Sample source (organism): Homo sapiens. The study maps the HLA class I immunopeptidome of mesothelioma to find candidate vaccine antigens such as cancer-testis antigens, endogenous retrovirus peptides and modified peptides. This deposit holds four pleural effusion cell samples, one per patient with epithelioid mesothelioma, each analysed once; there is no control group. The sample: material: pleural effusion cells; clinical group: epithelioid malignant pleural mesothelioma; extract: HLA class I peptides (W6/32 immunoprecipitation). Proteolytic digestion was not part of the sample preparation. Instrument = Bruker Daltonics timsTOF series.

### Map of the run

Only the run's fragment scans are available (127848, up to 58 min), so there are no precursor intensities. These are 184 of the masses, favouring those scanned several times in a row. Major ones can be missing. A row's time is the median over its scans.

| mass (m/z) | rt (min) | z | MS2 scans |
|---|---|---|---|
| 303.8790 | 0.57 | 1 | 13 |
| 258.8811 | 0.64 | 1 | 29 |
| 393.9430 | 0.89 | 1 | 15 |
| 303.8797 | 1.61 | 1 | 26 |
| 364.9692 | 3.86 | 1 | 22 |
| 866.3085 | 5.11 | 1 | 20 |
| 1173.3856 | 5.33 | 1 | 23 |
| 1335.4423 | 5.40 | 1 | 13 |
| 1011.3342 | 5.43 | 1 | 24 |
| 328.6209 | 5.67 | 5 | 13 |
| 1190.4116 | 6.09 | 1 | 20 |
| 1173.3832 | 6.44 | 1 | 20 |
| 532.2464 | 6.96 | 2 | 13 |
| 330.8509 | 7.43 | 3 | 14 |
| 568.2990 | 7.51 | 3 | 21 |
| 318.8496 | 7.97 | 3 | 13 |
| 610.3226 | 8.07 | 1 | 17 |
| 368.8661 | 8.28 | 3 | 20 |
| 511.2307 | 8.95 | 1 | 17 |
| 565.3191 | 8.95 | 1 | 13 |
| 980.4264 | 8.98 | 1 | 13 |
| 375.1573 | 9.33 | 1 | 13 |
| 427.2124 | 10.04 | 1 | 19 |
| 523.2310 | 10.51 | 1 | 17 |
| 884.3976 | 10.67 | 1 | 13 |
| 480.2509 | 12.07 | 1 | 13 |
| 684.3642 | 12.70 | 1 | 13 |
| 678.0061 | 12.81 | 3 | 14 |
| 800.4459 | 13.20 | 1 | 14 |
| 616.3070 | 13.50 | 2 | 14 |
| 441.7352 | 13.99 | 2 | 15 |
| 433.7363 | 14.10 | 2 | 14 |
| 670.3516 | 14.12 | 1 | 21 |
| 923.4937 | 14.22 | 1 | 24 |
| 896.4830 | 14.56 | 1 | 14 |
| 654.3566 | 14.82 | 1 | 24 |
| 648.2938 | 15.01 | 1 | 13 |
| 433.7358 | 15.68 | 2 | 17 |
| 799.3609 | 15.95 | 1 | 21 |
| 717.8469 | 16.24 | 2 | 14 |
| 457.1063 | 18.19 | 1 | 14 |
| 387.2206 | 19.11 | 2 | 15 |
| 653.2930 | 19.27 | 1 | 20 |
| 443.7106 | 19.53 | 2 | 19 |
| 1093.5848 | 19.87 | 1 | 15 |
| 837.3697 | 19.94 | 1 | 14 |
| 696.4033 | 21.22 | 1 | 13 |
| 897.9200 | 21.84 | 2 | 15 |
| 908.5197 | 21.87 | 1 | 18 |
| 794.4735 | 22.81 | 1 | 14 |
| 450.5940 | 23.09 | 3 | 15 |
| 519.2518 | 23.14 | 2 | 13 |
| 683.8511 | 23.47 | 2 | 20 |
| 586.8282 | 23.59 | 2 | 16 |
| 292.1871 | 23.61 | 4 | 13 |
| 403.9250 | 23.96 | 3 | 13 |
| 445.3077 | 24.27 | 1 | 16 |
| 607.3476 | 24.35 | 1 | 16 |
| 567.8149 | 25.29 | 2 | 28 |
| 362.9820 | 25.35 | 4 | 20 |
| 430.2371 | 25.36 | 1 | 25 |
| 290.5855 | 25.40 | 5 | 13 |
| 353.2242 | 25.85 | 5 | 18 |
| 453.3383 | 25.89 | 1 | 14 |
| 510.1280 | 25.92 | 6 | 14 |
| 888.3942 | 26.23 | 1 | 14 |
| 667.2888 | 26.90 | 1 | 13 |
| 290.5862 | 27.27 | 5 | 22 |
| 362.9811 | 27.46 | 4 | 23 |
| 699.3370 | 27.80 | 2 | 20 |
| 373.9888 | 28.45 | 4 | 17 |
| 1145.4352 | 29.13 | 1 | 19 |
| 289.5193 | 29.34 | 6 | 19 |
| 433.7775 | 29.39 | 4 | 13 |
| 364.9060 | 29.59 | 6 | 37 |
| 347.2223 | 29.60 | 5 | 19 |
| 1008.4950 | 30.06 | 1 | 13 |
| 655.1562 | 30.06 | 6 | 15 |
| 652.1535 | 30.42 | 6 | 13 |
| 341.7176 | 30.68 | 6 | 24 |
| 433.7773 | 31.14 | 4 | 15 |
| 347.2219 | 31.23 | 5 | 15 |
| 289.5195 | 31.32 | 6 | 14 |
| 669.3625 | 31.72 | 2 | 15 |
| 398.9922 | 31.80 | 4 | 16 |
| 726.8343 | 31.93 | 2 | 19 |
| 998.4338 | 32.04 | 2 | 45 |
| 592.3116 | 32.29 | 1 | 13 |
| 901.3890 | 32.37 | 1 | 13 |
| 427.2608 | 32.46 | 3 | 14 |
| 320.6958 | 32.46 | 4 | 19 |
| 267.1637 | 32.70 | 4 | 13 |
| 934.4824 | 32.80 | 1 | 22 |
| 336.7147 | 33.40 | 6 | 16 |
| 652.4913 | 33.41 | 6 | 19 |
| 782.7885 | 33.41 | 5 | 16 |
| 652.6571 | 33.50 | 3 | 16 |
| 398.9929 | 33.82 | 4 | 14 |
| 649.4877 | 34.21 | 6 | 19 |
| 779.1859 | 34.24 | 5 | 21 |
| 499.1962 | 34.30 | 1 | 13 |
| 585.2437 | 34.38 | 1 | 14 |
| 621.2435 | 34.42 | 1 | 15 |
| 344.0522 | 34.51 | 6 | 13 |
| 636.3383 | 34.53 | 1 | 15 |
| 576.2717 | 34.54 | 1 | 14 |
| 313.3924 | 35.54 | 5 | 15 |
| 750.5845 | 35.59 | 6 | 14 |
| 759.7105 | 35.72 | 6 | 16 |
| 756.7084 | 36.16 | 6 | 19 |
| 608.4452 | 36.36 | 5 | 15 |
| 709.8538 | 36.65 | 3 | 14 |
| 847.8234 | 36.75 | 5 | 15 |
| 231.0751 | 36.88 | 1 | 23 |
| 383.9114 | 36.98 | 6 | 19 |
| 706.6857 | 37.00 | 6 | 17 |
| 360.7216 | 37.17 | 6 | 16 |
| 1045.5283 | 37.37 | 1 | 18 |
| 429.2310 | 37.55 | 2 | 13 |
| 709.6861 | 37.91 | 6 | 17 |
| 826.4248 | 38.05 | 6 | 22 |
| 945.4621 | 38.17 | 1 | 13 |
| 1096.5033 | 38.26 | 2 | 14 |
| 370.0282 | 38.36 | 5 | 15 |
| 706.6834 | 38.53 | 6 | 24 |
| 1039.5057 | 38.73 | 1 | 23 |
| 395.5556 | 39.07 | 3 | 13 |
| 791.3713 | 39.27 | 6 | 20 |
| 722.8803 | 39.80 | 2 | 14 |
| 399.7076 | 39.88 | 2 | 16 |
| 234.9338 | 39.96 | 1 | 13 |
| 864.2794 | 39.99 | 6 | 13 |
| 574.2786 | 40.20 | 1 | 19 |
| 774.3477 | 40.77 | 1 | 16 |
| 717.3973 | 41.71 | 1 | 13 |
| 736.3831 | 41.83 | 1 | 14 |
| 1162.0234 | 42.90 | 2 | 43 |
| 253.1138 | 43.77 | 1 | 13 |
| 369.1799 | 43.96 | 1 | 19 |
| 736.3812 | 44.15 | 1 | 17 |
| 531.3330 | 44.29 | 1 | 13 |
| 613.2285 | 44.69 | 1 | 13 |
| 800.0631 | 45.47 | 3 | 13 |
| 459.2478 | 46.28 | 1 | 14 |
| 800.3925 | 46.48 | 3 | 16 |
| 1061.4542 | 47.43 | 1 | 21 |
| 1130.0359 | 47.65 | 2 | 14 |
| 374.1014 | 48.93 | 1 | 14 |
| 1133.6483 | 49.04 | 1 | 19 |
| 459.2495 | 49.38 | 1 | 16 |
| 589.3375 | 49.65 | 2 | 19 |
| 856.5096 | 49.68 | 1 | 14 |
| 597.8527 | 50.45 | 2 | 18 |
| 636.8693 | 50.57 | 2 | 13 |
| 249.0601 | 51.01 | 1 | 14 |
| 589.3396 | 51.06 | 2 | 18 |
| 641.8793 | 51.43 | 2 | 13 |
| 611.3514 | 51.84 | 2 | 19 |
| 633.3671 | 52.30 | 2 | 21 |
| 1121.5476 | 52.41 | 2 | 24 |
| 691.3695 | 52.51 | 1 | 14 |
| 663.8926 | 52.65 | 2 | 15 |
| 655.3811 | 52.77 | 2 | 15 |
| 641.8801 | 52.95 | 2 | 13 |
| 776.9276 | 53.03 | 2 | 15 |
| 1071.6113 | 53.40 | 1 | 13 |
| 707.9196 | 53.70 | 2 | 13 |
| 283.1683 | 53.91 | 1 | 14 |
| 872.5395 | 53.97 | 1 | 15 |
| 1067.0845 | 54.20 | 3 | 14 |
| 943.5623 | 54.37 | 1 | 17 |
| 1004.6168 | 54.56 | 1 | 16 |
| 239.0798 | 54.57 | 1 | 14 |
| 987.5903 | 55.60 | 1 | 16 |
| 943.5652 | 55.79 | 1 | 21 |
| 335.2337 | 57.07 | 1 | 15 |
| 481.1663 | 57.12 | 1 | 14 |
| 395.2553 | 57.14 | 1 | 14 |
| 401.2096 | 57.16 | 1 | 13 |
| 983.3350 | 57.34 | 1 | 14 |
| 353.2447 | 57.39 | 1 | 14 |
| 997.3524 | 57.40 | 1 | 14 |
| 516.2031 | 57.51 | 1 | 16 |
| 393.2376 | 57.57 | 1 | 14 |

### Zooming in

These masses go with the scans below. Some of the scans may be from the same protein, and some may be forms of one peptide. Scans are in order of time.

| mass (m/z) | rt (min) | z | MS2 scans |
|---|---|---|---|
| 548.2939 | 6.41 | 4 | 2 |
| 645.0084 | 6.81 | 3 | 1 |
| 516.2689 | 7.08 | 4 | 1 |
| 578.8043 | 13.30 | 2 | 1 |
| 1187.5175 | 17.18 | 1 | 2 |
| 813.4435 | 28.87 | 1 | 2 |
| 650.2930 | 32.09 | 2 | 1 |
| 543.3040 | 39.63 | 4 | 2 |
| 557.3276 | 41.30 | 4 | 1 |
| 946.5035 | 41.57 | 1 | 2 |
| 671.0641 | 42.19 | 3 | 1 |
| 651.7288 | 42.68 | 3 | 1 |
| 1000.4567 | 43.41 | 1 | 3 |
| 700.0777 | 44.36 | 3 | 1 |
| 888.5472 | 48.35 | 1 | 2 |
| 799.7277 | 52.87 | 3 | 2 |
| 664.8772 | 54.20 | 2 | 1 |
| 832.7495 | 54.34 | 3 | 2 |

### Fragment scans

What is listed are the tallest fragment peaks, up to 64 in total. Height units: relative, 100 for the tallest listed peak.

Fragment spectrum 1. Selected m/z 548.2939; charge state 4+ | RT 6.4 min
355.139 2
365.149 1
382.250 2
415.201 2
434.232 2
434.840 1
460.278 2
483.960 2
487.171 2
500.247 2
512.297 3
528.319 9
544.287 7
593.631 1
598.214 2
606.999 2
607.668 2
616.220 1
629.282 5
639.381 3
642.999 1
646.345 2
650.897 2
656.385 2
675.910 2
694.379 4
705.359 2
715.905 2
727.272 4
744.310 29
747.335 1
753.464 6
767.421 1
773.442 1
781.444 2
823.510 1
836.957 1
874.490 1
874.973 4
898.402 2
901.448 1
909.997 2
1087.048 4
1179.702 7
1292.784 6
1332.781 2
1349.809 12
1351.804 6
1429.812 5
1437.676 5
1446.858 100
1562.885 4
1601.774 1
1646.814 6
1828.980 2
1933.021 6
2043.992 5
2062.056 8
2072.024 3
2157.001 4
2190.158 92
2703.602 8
Rank 1: KENAGEDPGLARQAPKPRKQ (prob. 0.99)
Assigned peaks:
382.250 internal KPR
500.247 b5
528.319 y4
606.999 y17+++
629.282 b6
639.381 y5-NH3
727.272 b7-NH3
744.310 b7
753.464 y6
781.444 y14++
836.957 y15-H2O++
874.490 y16++
898.402 b9
909.997 y17++
1179.702 y10
1292.784 y11
1332.781 y12-NH3
1349.809 y12
1429.812 y13-NH3
1437.676 b14
1446.858 y13
1933.021 y18
2062.056 y19
2190.158 parent

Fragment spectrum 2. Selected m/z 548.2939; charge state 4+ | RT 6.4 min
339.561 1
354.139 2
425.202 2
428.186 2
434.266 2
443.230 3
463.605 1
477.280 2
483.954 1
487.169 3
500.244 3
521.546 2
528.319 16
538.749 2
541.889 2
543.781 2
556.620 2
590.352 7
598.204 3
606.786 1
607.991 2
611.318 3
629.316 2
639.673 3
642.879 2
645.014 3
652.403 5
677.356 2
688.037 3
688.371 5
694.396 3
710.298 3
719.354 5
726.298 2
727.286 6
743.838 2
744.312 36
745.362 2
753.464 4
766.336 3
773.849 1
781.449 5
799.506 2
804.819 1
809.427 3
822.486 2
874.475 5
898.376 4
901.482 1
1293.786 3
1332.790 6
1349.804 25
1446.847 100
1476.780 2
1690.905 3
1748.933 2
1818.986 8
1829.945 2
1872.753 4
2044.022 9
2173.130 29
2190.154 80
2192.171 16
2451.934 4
The same precursor as scan 1 and at about the same time. Shared peaks include that scan's b5, b7, y4, y6, y12, y13, y14++ and y16++.
Rank 1: KENAGEDPGLARQAPKPRKQ (prob. 0.99)
Assigned peaks:
425.202 b4-H2O
443.230 b4
500.244 b5
528.319 y4
543.781 parent-H2O++++
590.352 y10++
645.014 y18+++
688.037 y19+++
688.371 y19+++ isotope
719.354 b14++
726.298 b7-H2O
727.286 b7-NH3
744.312 b7
753.464 y6
781.449 y14++
874.475 y16++
898.376 b9
901.482 y17-NH3++
1332.790 y12-NH3
1349.804 y12
1446.847 y13
1690.905 y15
1818.986 y17
2044.022 y19-H2O
2190.154 parent

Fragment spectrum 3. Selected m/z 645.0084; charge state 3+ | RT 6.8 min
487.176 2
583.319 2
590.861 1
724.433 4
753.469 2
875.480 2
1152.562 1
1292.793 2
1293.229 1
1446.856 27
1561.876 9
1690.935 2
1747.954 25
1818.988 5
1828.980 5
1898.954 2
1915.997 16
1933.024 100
Against scan 1, the neutral mass is about 257.14 Da lighter. Shared peaks include scan 1's y6, y11 and y13. Shifted by that mass: scan 1's b7 to 487.176 (b5 here).
Rank 1: NAGEDPGLARQAPKPRKQ (prob. 0.90)
Assigned peaks:
487.176 b5
583.319 y16+++
753.469 y6
1292.793 y11
1446.856 y13
1561.876 y14
1690.935 y15
1747.954 y16
1818.988 y17
1933.024 parent

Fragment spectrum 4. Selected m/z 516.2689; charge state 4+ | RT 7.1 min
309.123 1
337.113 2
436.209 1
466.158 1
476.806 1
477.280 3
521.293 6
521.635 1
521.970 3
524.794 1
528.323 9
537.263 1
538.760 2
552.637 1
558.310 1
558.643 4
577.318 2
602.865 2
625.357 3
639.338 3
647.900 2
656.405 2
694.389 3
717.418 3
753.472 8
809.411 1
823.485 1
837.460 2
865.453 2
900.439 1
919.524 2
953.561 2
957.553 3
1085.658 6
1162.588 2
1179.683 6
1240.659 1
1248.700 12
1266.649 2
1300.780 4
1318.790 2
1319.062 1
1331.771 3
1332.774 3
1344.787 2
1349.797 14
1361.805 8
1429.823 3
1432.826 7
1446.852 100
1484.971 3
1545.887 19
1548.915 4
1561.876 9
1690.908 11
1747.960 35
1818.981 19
Relative to scan 1, the neutral mass is about 128.10 Da lighter. The peaks in common include scan 1's y4, y6, y10, y12 and y13.
Rank 1: ENAGEDPGLARQAPKPRKQ (prob. 0.99)
Assigned peaks:
521.293 y14+++
521.635 y14+++ isotope
528.323 y4
639.338 b18+++
656.405 y5
753.472 y6
837.460 y15-NH3++
865.453 y16-H2O++
1179.683 y10
1332.774 y12-NH3
1349.797 y12
1429.823 y13-NH3
1446.852 y13
1561.876 y14
1690.908 y15
1747.960 y16
1818.981 y17

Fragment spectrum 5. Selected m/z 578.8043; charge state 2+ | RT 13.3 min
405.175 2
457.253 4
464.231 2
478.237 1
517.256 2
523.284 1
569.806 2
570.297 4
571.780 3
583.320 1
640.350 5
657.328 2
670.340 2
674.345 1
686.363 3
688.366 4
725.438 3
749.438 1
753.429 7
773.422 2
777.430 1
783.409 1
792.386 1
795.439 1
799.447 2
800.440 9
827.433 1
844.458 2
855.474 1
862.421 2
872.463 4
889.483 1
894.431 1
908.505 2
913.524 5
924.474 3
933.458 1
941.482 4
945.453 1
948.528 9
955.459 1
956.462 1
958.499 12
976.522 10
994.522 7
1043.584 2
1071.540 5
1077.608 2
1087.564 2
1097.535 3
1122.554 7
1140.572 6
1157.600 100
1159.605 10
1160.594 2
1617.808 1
Rank 1: unknown

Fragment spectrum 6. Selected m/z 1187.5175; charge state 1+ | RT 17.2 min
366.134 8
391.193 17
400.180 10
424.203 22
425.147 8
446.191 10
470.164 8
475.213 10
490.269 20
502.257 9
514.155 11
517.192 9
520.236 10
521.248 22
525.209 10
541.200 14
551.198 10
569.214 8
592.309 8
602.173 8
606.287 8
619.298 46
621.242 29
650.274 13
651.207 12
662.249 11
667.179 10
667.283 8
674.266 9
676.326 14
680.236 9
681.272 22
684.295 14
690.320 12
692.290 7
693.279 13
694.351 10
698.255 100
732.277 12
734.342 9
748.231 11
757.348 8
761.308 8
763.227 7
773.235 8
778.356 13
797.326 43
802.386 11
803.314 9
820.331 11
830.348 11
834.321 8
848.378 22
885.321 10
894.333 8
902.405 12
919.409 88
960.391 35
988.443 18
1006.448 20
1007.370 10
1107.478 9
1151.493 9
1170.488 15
Rank 1: VQYVEGGDASY (prob. 0.99)
Assigned peaks:
391.193 b3
490.269 b4
520.236 internal QYVE
551.198 y6-H2O
569.214 y6
619.298 b5
676.326 b6
680.236 y7-H2O
698.255 y7
797.326 y8
830.348 b8-H2O
848.378 b8
902.405 b9-NH3
919.409 b9
960.391 y9
988.443 b10-H2O
1006.448 b10
1170.488 parent-NH3

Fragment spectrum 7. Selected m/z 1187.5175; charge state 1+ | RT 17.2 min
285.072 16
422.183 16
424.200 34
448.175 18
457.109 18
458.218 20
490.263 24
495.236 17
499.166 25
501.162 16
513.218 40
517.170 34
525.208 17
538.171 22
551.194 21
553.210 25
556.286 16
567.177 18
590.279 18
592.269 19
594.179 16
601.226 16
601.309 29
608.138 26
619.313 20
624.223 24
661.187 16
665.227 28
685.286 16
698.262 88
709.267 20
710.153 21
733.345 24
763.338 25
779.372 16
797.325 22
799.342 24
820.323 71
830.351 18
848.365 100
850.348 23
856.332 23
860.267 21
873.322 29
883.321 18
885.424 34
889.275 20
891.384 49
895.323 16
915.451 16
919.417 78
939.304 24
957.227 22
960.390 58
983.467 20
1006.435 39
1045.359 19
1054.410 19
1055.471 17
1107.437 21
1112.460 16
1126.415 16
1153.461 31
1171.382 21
The same precursor as scan 6 and at about the same time. The peaks in common include that scan's b4, b5, b8, b9, b10, y7, y8 and y9.
Rank 1: VQYVEGGDASY (prob. 0.99)
Assigned peaks:
490.263 b4
551.194 y6-H2O
601.309 b5-H2O
619.313 b5
698.262 y7
733.345 b7
797.325 y8
830.351 b8-H2O
848.365 b8
919.417 b9
960.390 y9
1006.435 b10

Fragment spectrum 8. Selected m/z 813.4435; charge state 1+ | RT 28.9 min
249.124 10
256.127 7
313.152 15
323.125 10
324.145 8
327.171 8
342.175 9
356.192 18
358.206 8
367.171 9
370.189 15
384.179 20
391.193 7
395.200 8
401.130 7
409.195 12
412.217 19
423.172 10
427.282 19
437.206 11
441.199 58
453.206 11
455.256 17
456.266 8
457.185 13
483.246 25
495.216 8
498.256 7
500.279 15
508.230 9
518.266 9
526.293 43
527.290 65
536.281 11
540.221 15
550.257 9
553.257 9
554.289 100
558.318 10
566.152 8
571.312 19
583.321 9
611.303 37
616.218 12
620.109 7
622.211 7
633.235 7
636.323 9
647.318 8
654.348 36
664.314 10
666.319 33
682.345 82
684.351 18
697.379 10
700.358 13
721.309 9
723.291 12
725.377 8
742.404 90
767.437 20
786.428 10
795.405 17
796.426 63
Rank 1: APSAGGLQL (prob. 0.90)
Assigned peaks:
256.127 b3
313.152 internal PSAG
356.192 a5
384.179 b5
441.199 b6
483.246 internal PSAGGL
526.293 a7
536.281 b7-H2O
554.289 b7
558.318 y6
654.348 a8
682.345 b8
725.377 y8-NH3
742.404 y8

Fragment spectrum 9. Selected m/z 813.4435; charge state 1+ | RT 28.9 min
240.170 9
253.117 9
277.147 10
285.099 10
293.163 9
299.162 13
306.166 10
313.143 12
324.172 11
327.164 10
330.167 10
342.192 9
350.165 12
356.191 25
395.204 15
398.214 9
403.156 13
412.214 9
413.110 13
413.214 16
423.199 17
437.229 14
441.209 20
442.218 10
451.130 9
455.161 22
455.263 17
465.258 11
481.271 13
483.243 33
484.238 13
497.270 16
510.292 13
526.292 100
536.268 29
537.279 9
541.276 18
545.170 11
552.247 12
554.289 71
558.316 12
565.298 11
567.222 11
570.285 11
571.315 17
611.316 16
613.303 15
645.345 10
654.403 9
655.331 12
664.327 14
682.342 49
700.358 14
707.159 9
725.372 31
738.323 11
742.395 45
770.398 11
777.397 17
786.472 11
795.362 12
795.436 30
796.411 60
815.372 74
The same precursor as scan 8 and at about the same time. The peaks in common include that scan's b6, b7, b8, y6 and y8.
Rank 1: APSAGGLQL (prob. 0.99)
Assigned peaks:
299.162 a4
313.143 internal PSAG
327.164 b4
356.191 internal GGLQ
413.214 a6
423.199 b6-H2O
441.209 b6
442.218 b6 isotope
483.243 internal PSAGGL
484.238 internal PSAGGL isotope
526.292 a7
536.268 b7-H2O
537.279 b7-H2O isotope
541.276 y6-NH3
554.289 b7
558.316 y6
645.345 y7
664.327 b8-H2O
682.342 b8
725.372 y8-NH3
742.395 y8
795.436 parent-H2O
796.411 parent-NH3

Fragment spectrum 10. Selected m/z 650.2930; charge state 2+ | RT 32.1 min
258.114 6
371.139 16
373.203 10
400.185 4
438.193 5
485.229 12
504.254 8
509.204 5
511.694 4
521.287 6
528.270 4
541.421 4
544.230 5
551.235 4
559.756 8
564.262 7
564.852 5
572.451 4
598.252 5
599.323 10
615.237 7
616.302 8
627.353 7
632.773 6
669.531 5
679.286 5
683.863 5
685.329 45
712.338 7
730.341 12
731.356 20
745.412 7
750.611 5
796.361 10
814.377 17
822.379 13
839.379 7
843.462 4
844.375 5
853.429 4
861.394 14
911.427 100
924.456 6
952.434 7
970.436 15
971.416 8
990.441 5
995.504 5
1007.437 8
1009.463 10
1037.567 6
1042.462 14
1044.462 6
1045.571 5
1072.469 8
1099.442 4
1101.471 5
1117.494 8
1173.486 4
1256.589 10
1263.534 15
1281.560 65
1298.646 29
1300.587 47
Rank 1: QEMPEPKFMY (prob. 0.99)
Assigned peaks:
258.114 b2
371.139 b3-H2O
485.229 b8-H2O++
504.254 internal PKFM
551.235 b9-NH3++
559.756 b9++
599.323 internal PEPKF
615.237 b5
685.329 y5
796.361 y6-H2O
814.377 y6
822.379 b7-H2O
911.427 y7
970.436 b8-NH3
1042.462 y8
1101.471 b9-NH3

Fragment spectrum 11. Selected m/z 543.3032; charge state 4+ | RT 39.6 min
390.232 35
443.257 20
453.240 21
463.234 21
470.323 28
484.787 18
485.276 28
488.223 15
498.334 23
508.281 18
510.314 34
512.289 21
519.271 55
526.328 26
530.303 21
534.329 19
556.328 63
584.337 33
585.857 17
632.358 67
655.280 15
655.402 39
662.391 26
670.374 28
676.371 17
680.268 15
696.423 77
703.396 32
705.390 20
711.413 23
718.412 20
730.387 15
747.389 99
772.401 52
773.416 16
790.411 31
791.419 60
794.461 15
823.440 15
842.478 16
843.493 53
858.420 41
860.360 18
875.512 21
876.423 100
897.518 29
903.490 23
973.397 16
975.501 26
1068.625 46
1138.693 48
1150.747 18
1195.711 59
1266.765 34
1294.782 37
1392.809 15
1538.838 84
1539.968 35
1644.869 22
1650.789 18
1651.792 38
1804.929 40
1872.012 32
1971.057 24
Rank 1: KAVGGLGKLGKDAVEDLESVGK (prob. 0.99)
Assigned peaks:
390.232 y4
498.334 a6
519.271 y5
526.328 b6
632.358 y6
703.396 b15-H2O++
730.387 y14++
747.389 y7
858.420 y8-H2O
876.423 y8
975.501 y9
1195.711 b13
1294.782 b14
1538.838 b16
1644.869 y16
1872.012 y19
1971.057 y20

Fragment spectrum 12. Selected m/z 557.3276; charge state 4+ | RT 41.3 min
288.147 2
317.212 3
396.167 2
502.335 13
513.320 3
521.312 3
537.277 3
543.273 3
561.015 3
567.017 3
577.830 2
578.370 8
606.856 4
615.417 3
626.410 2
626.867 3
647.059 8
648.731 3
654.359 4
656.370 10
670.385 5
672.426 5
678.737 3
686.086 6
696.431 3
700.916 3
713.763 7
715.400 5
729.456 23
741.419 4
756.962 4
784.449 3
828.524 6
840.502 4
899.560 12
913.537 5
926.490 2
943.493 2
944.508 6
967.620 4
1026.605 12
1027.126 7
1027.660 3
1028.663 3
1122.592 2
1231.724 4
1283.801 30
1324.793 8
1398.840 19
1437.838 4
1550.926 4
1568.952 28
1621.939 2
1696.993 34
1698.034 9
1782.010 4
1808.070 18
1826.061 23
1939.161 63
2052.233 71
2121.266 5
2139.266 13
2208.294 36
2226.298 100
Rank 1: SSLLEKGLDGAKKAVGGLGKLGK (prob. 0.99)
Assigned peaks:
288.147 b3
317.212 y3
502.335 y5
578.370 y12++
615.417 y6
647.059 y20+++
672.426 y7
713.763 y22+++
715.400 b7
729.456 y8
828.524 y9
840.502 y18-NH3++
899.560 y10
913.537 y19++
926.490 b9-NH3
943.493 b9
1026.605 y21++
1027.660 y11
1028.663 y11 isotope
1283.801 y14
1398.840 y15
1550.926 y17-H2O
1568.952 y17
1696.993 y18
1782.010 b19
1808.070 y19-H2O
1826.061 y19
1939.161 y20
2052.233 y21
2121.266 y22-H2O
2139.266 y22
2226.298 parent

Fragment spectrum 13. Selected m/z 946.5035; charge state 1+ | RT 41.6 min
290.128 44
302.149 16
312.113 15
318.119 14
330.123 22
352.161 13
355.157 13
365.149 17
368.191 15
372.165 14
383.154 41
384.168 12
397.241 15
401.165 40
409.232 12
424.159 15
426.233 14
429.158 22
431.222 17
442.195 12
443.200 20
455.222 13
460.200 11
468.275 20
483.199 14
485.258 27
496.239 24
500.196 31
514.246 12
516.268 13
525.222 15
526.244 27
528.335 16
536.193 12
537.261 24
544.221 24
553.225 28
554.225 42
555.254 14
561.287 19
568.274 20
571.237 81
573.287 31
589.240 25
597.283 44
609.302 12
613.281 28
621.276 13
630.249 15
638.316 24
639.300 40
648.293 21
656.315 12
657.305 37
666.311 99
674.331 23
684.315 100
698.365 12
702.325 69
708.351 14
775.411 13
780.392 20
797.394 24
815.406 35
Rank 1: EEAASTLLL (prob. 0.99)
Assigned peaks:
330.123 b3
383.154 b4-H2O
401.165 b4
528.335 y5-H2O
571.237 b6-H2O
589.240 b6
674.331 a7
684.315 b7-H2O
702.325 b7
797.394 b8-H2O
815.406 b8

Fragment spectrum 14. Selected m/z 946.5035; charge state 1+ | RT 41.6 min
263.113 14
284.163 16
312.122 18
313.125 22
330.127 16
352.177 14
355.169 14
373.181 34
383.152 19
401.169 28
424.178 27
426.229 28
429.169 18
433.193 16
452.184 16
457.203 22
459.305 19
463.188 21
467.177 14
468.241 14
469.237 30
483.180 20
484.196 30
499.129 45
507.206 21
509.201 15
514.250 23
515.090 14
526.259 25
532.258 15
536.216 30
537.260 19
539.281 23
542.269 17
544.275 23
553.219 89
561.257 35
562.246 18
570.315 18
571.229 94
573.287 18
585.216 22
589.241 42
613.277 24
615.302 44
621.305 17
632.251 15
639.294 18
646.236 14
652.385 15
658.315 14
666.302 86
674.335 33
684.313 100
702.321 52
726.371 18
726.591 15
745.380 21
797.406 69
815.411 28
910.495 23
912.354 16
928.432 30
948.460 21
Same precursor as scan 13 and at about the same time. Recurring here: that scan's b3, b4, b6, b7 and b8.
Rank 1: EEAASTLLL (prob. 0.99)
Assigned peaks:
330.127 b3
383.152 b4-H2O
401.169 b4
459.305 y4
571.229 b6-H2O
589.241 b6
674.335 a7
684.313 b7-H2O
702.321 b7
797.406 b8-H2O
815.411 b8

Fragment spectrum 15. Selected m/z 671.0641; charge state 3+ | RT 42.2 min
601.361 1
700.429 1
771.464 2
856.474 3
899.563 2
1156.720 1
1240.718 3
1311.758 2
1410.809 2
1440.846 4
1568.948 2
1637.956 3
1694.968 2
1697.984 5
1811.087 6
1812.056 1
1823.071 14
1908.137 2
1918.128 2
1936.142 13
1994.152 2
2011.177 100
Rank 1: SLLEKGLDGAKKAVGGLGKLG (prob. 0.99)
Assigned peaks:
601.361 y7
700.429 y8
771.464 y9
856.474 b8
899.563 y10
1240.718 b12
1311.758 b13
1410.809 b14
1440.846 y16
1568.948 y17
1637.956 b17
1694.968 b18
1697.984 y18
1811.087 y19
1823.071 b19
1908.137 a20
1918.128 b20-H2O
1936.142 b20
2011.177 parent

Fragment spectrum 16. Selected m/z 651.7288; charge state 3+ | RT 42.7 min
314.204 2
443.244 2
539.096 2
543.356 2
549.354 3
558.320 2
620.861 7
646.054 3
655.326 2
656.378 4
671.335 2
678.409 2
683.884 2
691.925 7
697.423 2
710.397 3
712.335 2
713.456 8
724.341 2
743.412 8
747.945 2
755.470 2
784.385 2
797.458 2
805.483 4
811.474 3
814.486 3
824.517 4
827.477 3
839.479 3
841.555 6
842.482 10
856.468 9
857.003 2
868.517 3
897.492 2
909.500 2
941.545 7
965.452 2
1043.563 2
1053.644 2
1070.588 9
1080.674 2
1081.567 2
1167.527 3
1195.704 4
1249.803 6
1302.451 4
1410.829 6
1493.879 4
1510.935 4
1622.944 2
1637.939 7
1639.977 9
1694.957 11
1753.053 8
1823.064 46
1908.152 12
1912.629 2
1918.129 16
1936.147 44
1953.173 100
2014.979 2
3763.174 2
Relative to scan 15, this peptide measures about 58.01 Da lighter. Recurring here: scan 15's b8, b14, b17, b18 and b19. Moved by the same mass: scan 15's y7 to 543.356 (y6 here), y9 to 713.456 (y8 here), y10 to 841.555 (y9 here), y17 to 1510.935 (y16 here), y18 to 1639.977 (y17 here).
Rank 1: SLLEKGLDGAKKAVGGLGKL-(amid) (prob. 0.99)
Assigned peaks:
314.204 b3
443.244 b4
543.356 y6
549.354 y12++
620.861 b12++
646.054 parent-NH3+++
656.378 b13++
691.925 y15++
713.456 y8
811.474 y17-H2O++
824.517 y9-NH3
839.479 b18-NH3++
841.555 y9
856.468 b8
868.517 y18-NH3++
1080.674 y12-NH3
1195.704 y13-NH3
1410.829 b14
1493.879 y16-NH3
1510.935 y16
1622.944 y17-NH3
1637.939 b17
1639.977 y17
1694.957 b18
1753.053 y18
1823.064 b19
1953.173 parent
Another precursor seems to contribute: RYVPINVVETL, charge 2, m/z 651.87; its peaks: b6 743.412, b7 842.482, b8 941.545, b9 1070.588

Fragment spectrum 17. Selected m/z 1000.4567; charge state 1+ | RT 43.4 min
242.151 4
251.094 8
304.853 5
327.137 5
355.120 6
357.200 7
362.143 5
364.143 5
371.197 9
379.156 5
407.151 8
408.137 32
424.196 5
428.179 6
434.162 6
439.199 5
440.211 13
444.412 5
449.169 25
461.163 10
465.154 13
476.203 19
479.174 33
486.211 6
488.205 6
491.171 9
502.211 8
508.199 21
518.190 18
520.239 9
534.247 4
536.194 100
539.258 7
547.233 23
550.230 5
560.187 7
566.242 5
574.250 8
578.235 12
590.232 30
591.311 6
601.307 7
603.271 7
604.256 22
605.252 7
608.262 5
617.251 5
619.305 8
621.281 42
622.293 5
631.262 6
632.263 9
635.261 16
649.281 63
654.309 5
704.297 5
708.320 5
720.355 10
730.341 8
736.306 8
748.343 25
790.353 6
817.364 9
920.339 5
Rank 1: DYEAGIVSF (prob. 0.90) / DYEAGVISF (prob. 0.10)
Assigned peaks, assuming the first:
242.151 internal AGI
364.143 internal YEA
408.137 b3
461.163 b4-H2O
479.174 b4
508.199 a5
536.194 b5
621.281 a6
622.293 a6 isotope
631.262 b6-H2O
649.281 b6
720.355 a7
730.341 b7-H2O
748.343 b7
817.364 b8-H2O

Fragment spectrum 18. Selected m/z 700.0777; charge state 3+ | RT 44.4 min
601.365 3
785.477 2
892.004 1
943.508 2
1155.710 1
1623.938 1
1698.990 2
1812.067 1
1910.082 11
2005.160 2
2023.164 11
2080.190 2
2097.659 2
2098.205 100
Compared with scan 15, this peptide measures about 87.04 Da heavier. Shared peaks include scan 15's y7. Shifted by that mass: scan 15's b8 to 943.508 (b9 here), b19 to 1910.082 (b20 here), b20 to 2023.164 (b21 here).
Rank 1: SSLLEKGLDGAKKAVGGLGKLG (prob. 0.60) / another sequence or form (prob. 0.40)
Assigned peaks:
601.365 y7
943.508 b9
1155.710 y13
1910.082 b20
2005.160 b21-H2O
2023.164 b21
2098.205 parent

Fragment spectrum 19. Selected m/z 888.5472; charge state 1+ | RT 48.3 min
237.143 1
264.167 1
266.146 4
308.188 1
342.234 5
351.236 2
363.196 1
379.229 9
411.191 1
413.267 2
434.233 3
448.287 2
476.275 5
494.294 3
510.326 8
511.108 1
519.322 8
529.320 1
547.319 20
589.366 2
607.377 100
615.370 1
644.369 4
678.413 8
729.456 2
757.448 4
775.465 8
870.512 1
Rank 1: LPAPPAPLL (prob. 0.99)
Assigned peaks:
266.146 internal PAP
342.234 y3
351.236 a4
363.196 internal PAPP
379.229 b4
413.267 y4
434.233 internal PAPPA
448.287 a5
476.275 b5
510.326 y5
519.322 a6
529.320 b6-H2O
547.319 b6
607.377 y6
644.369 b7
678.413 y7
729.456 a8
757.448 b8
775.465 y8

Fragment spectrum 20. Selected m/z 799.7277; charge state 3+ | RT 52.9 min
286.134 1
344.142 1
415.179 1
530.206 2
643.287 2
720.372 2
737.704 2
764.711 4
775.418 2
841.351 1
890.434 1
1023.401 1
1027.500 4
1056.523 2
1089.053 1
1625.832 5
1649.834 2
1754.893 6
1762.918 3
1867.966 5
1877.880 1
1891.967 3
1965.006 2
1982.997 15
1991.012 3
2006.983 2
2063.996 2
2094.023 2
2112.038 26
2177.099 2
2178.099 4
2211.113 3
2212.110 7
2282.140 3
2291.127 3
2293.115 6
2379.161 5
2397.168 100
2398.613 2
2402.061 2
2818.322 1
Rank 1: DAVEDLESVGKGAVHDVKDVLDS (prob. 0.99)
Assigned peaks:
286.134 b3
344.142 internal VED
415.179 b4
530.206 b5
643.287 b6
720.372 y14++
737.704 y21+++
775.418 y7
841.351 b8-H2O
890.434 y8
1027.500 y9
1056.523 y20++
1089.053 b21++
1625.832 y16
1754.893 y17
1867.966 y18
1982.997 y19
2063.996 b20
2094.023 y20-H2O
2112.038 y20
2177.099 b21
2178.099 b21 isotope
2211.113 y21
2212.110 y21 isotope
2282.140 y22
2397.168 parent

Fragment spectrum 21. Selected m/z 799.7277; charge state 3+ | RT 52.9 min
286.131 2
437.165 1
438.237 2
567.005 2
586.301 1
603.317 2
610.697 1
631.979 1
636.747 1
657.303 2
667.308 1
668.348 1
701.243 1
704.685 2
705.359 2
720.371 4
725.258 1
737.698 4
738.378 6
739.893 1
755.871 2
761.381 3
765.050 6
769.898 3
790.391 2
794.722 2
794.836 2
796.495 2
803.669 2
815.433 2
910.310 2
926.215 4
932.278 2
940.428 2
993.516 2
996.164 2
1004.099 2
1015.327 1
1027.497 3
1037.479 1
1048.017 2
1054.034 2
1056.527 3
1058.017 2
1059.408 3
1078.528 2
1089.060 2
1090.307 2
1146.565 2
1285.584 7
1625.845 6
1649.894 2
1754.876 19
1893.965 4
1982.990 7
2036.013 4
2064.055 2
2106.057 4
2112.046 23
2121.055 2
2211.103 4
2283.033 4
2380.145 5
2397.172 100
The same precursor as scan 20 and at about the same time. Recurring here: that scan's y14++, y16, y17, y19, y20, y20++, y21 and y21+++.
Rank 1: DAVEDLESVGKGAVHDVKDVLDS (prob. 0.99)
Assigned peaks:
286.131 b3
704.685 y20+++
720.371 y14++
737.698 y21+++
761.381 y15-NH3++
769.898 y15++
940.428 b9-H2O
1027.497 y9
1048.017 y20-NH3++
1056.527 y20++
1089.060 b21++
1146.565 b22++
1625.845 y16
1754.876 y17
1982.990 y19
2036.013 a20
2064.055 b20
2112.046 y20
2211.103 y21
2397.172 parent

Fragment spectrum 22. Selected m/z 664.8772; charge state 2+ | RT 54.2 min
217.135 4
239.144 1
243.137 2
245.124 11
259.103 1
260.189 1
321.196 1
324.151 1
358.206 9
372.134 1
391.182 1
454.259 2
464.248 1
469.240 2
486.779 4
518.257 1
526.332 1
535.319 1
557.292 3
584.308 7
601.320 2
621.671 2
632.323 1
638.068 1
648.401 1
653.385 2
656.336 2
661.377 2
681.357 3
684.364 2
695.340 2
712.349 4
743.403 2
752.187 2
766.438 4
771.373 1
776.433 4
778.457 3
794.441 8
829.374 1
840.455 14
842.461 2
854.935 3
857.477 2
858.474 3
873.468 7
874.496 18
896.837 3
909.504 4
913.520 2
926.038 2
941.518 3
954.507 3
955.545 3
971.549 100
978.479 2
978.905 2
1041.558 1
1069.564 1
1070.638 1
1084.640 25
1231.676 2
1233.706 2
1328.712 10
Rank 1: PFLPPEIFQKL (prob. 0.99)
Assigned peaks:
217.135 a2
245.124 b2
260.189 y2
324.151 internal PPE
358.206 b3
518.257 internal EIFQ
535.319 y4
584.308 internal PPEIF
648.401 y5
681.357 b6
743.403 internal PEIFQK
766.438 a7
776.433 b7-H2O
794.441 b7
857.477 y7-NH3
874.496 y7
913.520 a8
941.518 b8
954.507 y8-NH3
971.549 y8
1041.558 a9
1069.564 b9
1084.640 y9
1231.676 y10

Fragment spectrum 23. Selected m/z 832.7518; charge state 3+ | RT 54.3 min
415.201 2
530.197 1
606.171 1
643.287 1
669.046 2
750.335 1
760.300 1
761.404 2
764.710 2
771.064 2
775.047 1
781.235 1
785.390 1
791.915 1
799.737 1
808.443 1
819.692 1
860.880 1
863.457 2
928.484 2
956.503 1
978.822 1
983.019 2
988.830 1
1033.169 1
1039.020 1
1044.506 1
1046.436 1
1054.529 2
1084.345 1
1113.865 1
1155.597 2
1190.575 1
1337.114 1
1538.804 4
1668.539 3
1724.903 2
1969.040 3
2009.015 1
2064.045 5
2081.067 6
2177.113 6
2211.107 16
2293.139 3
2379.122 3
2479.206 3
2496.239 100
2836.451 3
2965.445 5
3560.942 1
Relative to scan 20, this peptide measures about 99.07 Da heavier. Recurring here: scan 20's b5, b6 and b21. Shifted by that mass: that scan's y16 to 1724.903 (y17 here), y20 to 2211.107 (y21 here).
Rank 1: DAVEDLESVGKGAVHDVKDVLDSV (prob. 0.90)
Assigned peaks:
415.201 y4-H2O
530.197 b5
643.287 b6
761.404 y15-NH3++
983.019 b19++
1155.597 y22++
1538.804 y15
1724.903 y17
2064.045 b20
2177.113 b21
2211.107 y21
2293.139 y22-NH3
2379.122 b23
2496.239 parent

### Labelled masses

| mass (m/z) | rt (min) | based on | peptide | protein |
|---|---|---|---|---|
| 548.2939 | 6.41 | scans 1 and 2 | KENAGEDPGLARQAPKPRKQ | DCD, a contaminant |
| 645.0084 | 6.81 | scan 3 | NAGEDPGLARQAPKPRKQ | DCD, a contaminant |
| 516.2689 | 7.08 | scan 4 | ENAGEDPGLARQAPKPRKQ | DCD, a contaminant |
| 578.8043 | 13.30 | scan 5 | unassigned | - |
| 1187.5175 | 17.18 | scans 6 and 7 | VQYVEGGDASY | RFX1 |
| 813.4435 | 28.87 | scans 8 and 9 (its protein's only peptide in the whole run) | APSAGGLQL | GLI2 (rests on one peptide) |
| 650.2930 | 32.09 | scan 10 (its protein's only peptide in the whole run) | QEMPEPKFMY | NSMAF (rests on one peptide) |
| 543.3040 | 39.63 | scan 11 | KAVGGLGKLGKDAVEDLESVGK | DCD, a contaminant |
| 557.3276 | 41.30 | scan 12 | SSLLEKGLDGAKKAVGGLGKLGK | DCD, a contaminant |
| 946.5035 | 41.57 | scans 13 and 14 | EEAASTLLL | GHDC |
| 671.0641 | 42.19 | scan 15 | SLLEKGLDGAKKAVGGLGKLG | DCD, a contaminant |
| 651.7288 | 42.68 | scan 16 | SLLEKGLDGAKKAVGGLGKL-(amid) | DCD, a contaminant |
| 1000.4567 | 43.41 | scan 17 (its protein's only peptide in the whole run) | DYEAGIVSF | TRIM22 (or a close relative) (rests on one peptide) |
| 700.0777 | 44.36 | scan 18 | SSLLEKGLDGAKKAVGGLGKLG (uncertain) | DCD, a contaminant, if the peptide is right |
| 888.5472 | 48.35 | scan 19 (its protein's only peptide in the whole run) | LPAPPAPLL | CHRD (rests on one peptide) |
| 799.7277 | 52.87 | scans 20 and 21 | DAVEDLESVGKGAVHDVKDVLDS | DCD, a contaminant |
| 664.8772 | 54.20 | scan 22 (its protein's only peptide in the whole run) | PFLPPEIFQKL | VPS9D1 (rests on one peptide) |
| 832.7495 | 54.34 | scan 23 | DAVEDLESVGKGAVHDVKDVLDSV | DCD, a contaminant |

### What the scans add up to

- Scans 1, 2, 3, 4, 11, 12, 15, 16, 20, 21 and 23: 9 peptides of Dermcidin (DCD, P81605), a common contaminant. These scans cover residues 42-61 and 63-109 of its 110 residues. Scan 18 may belong here too.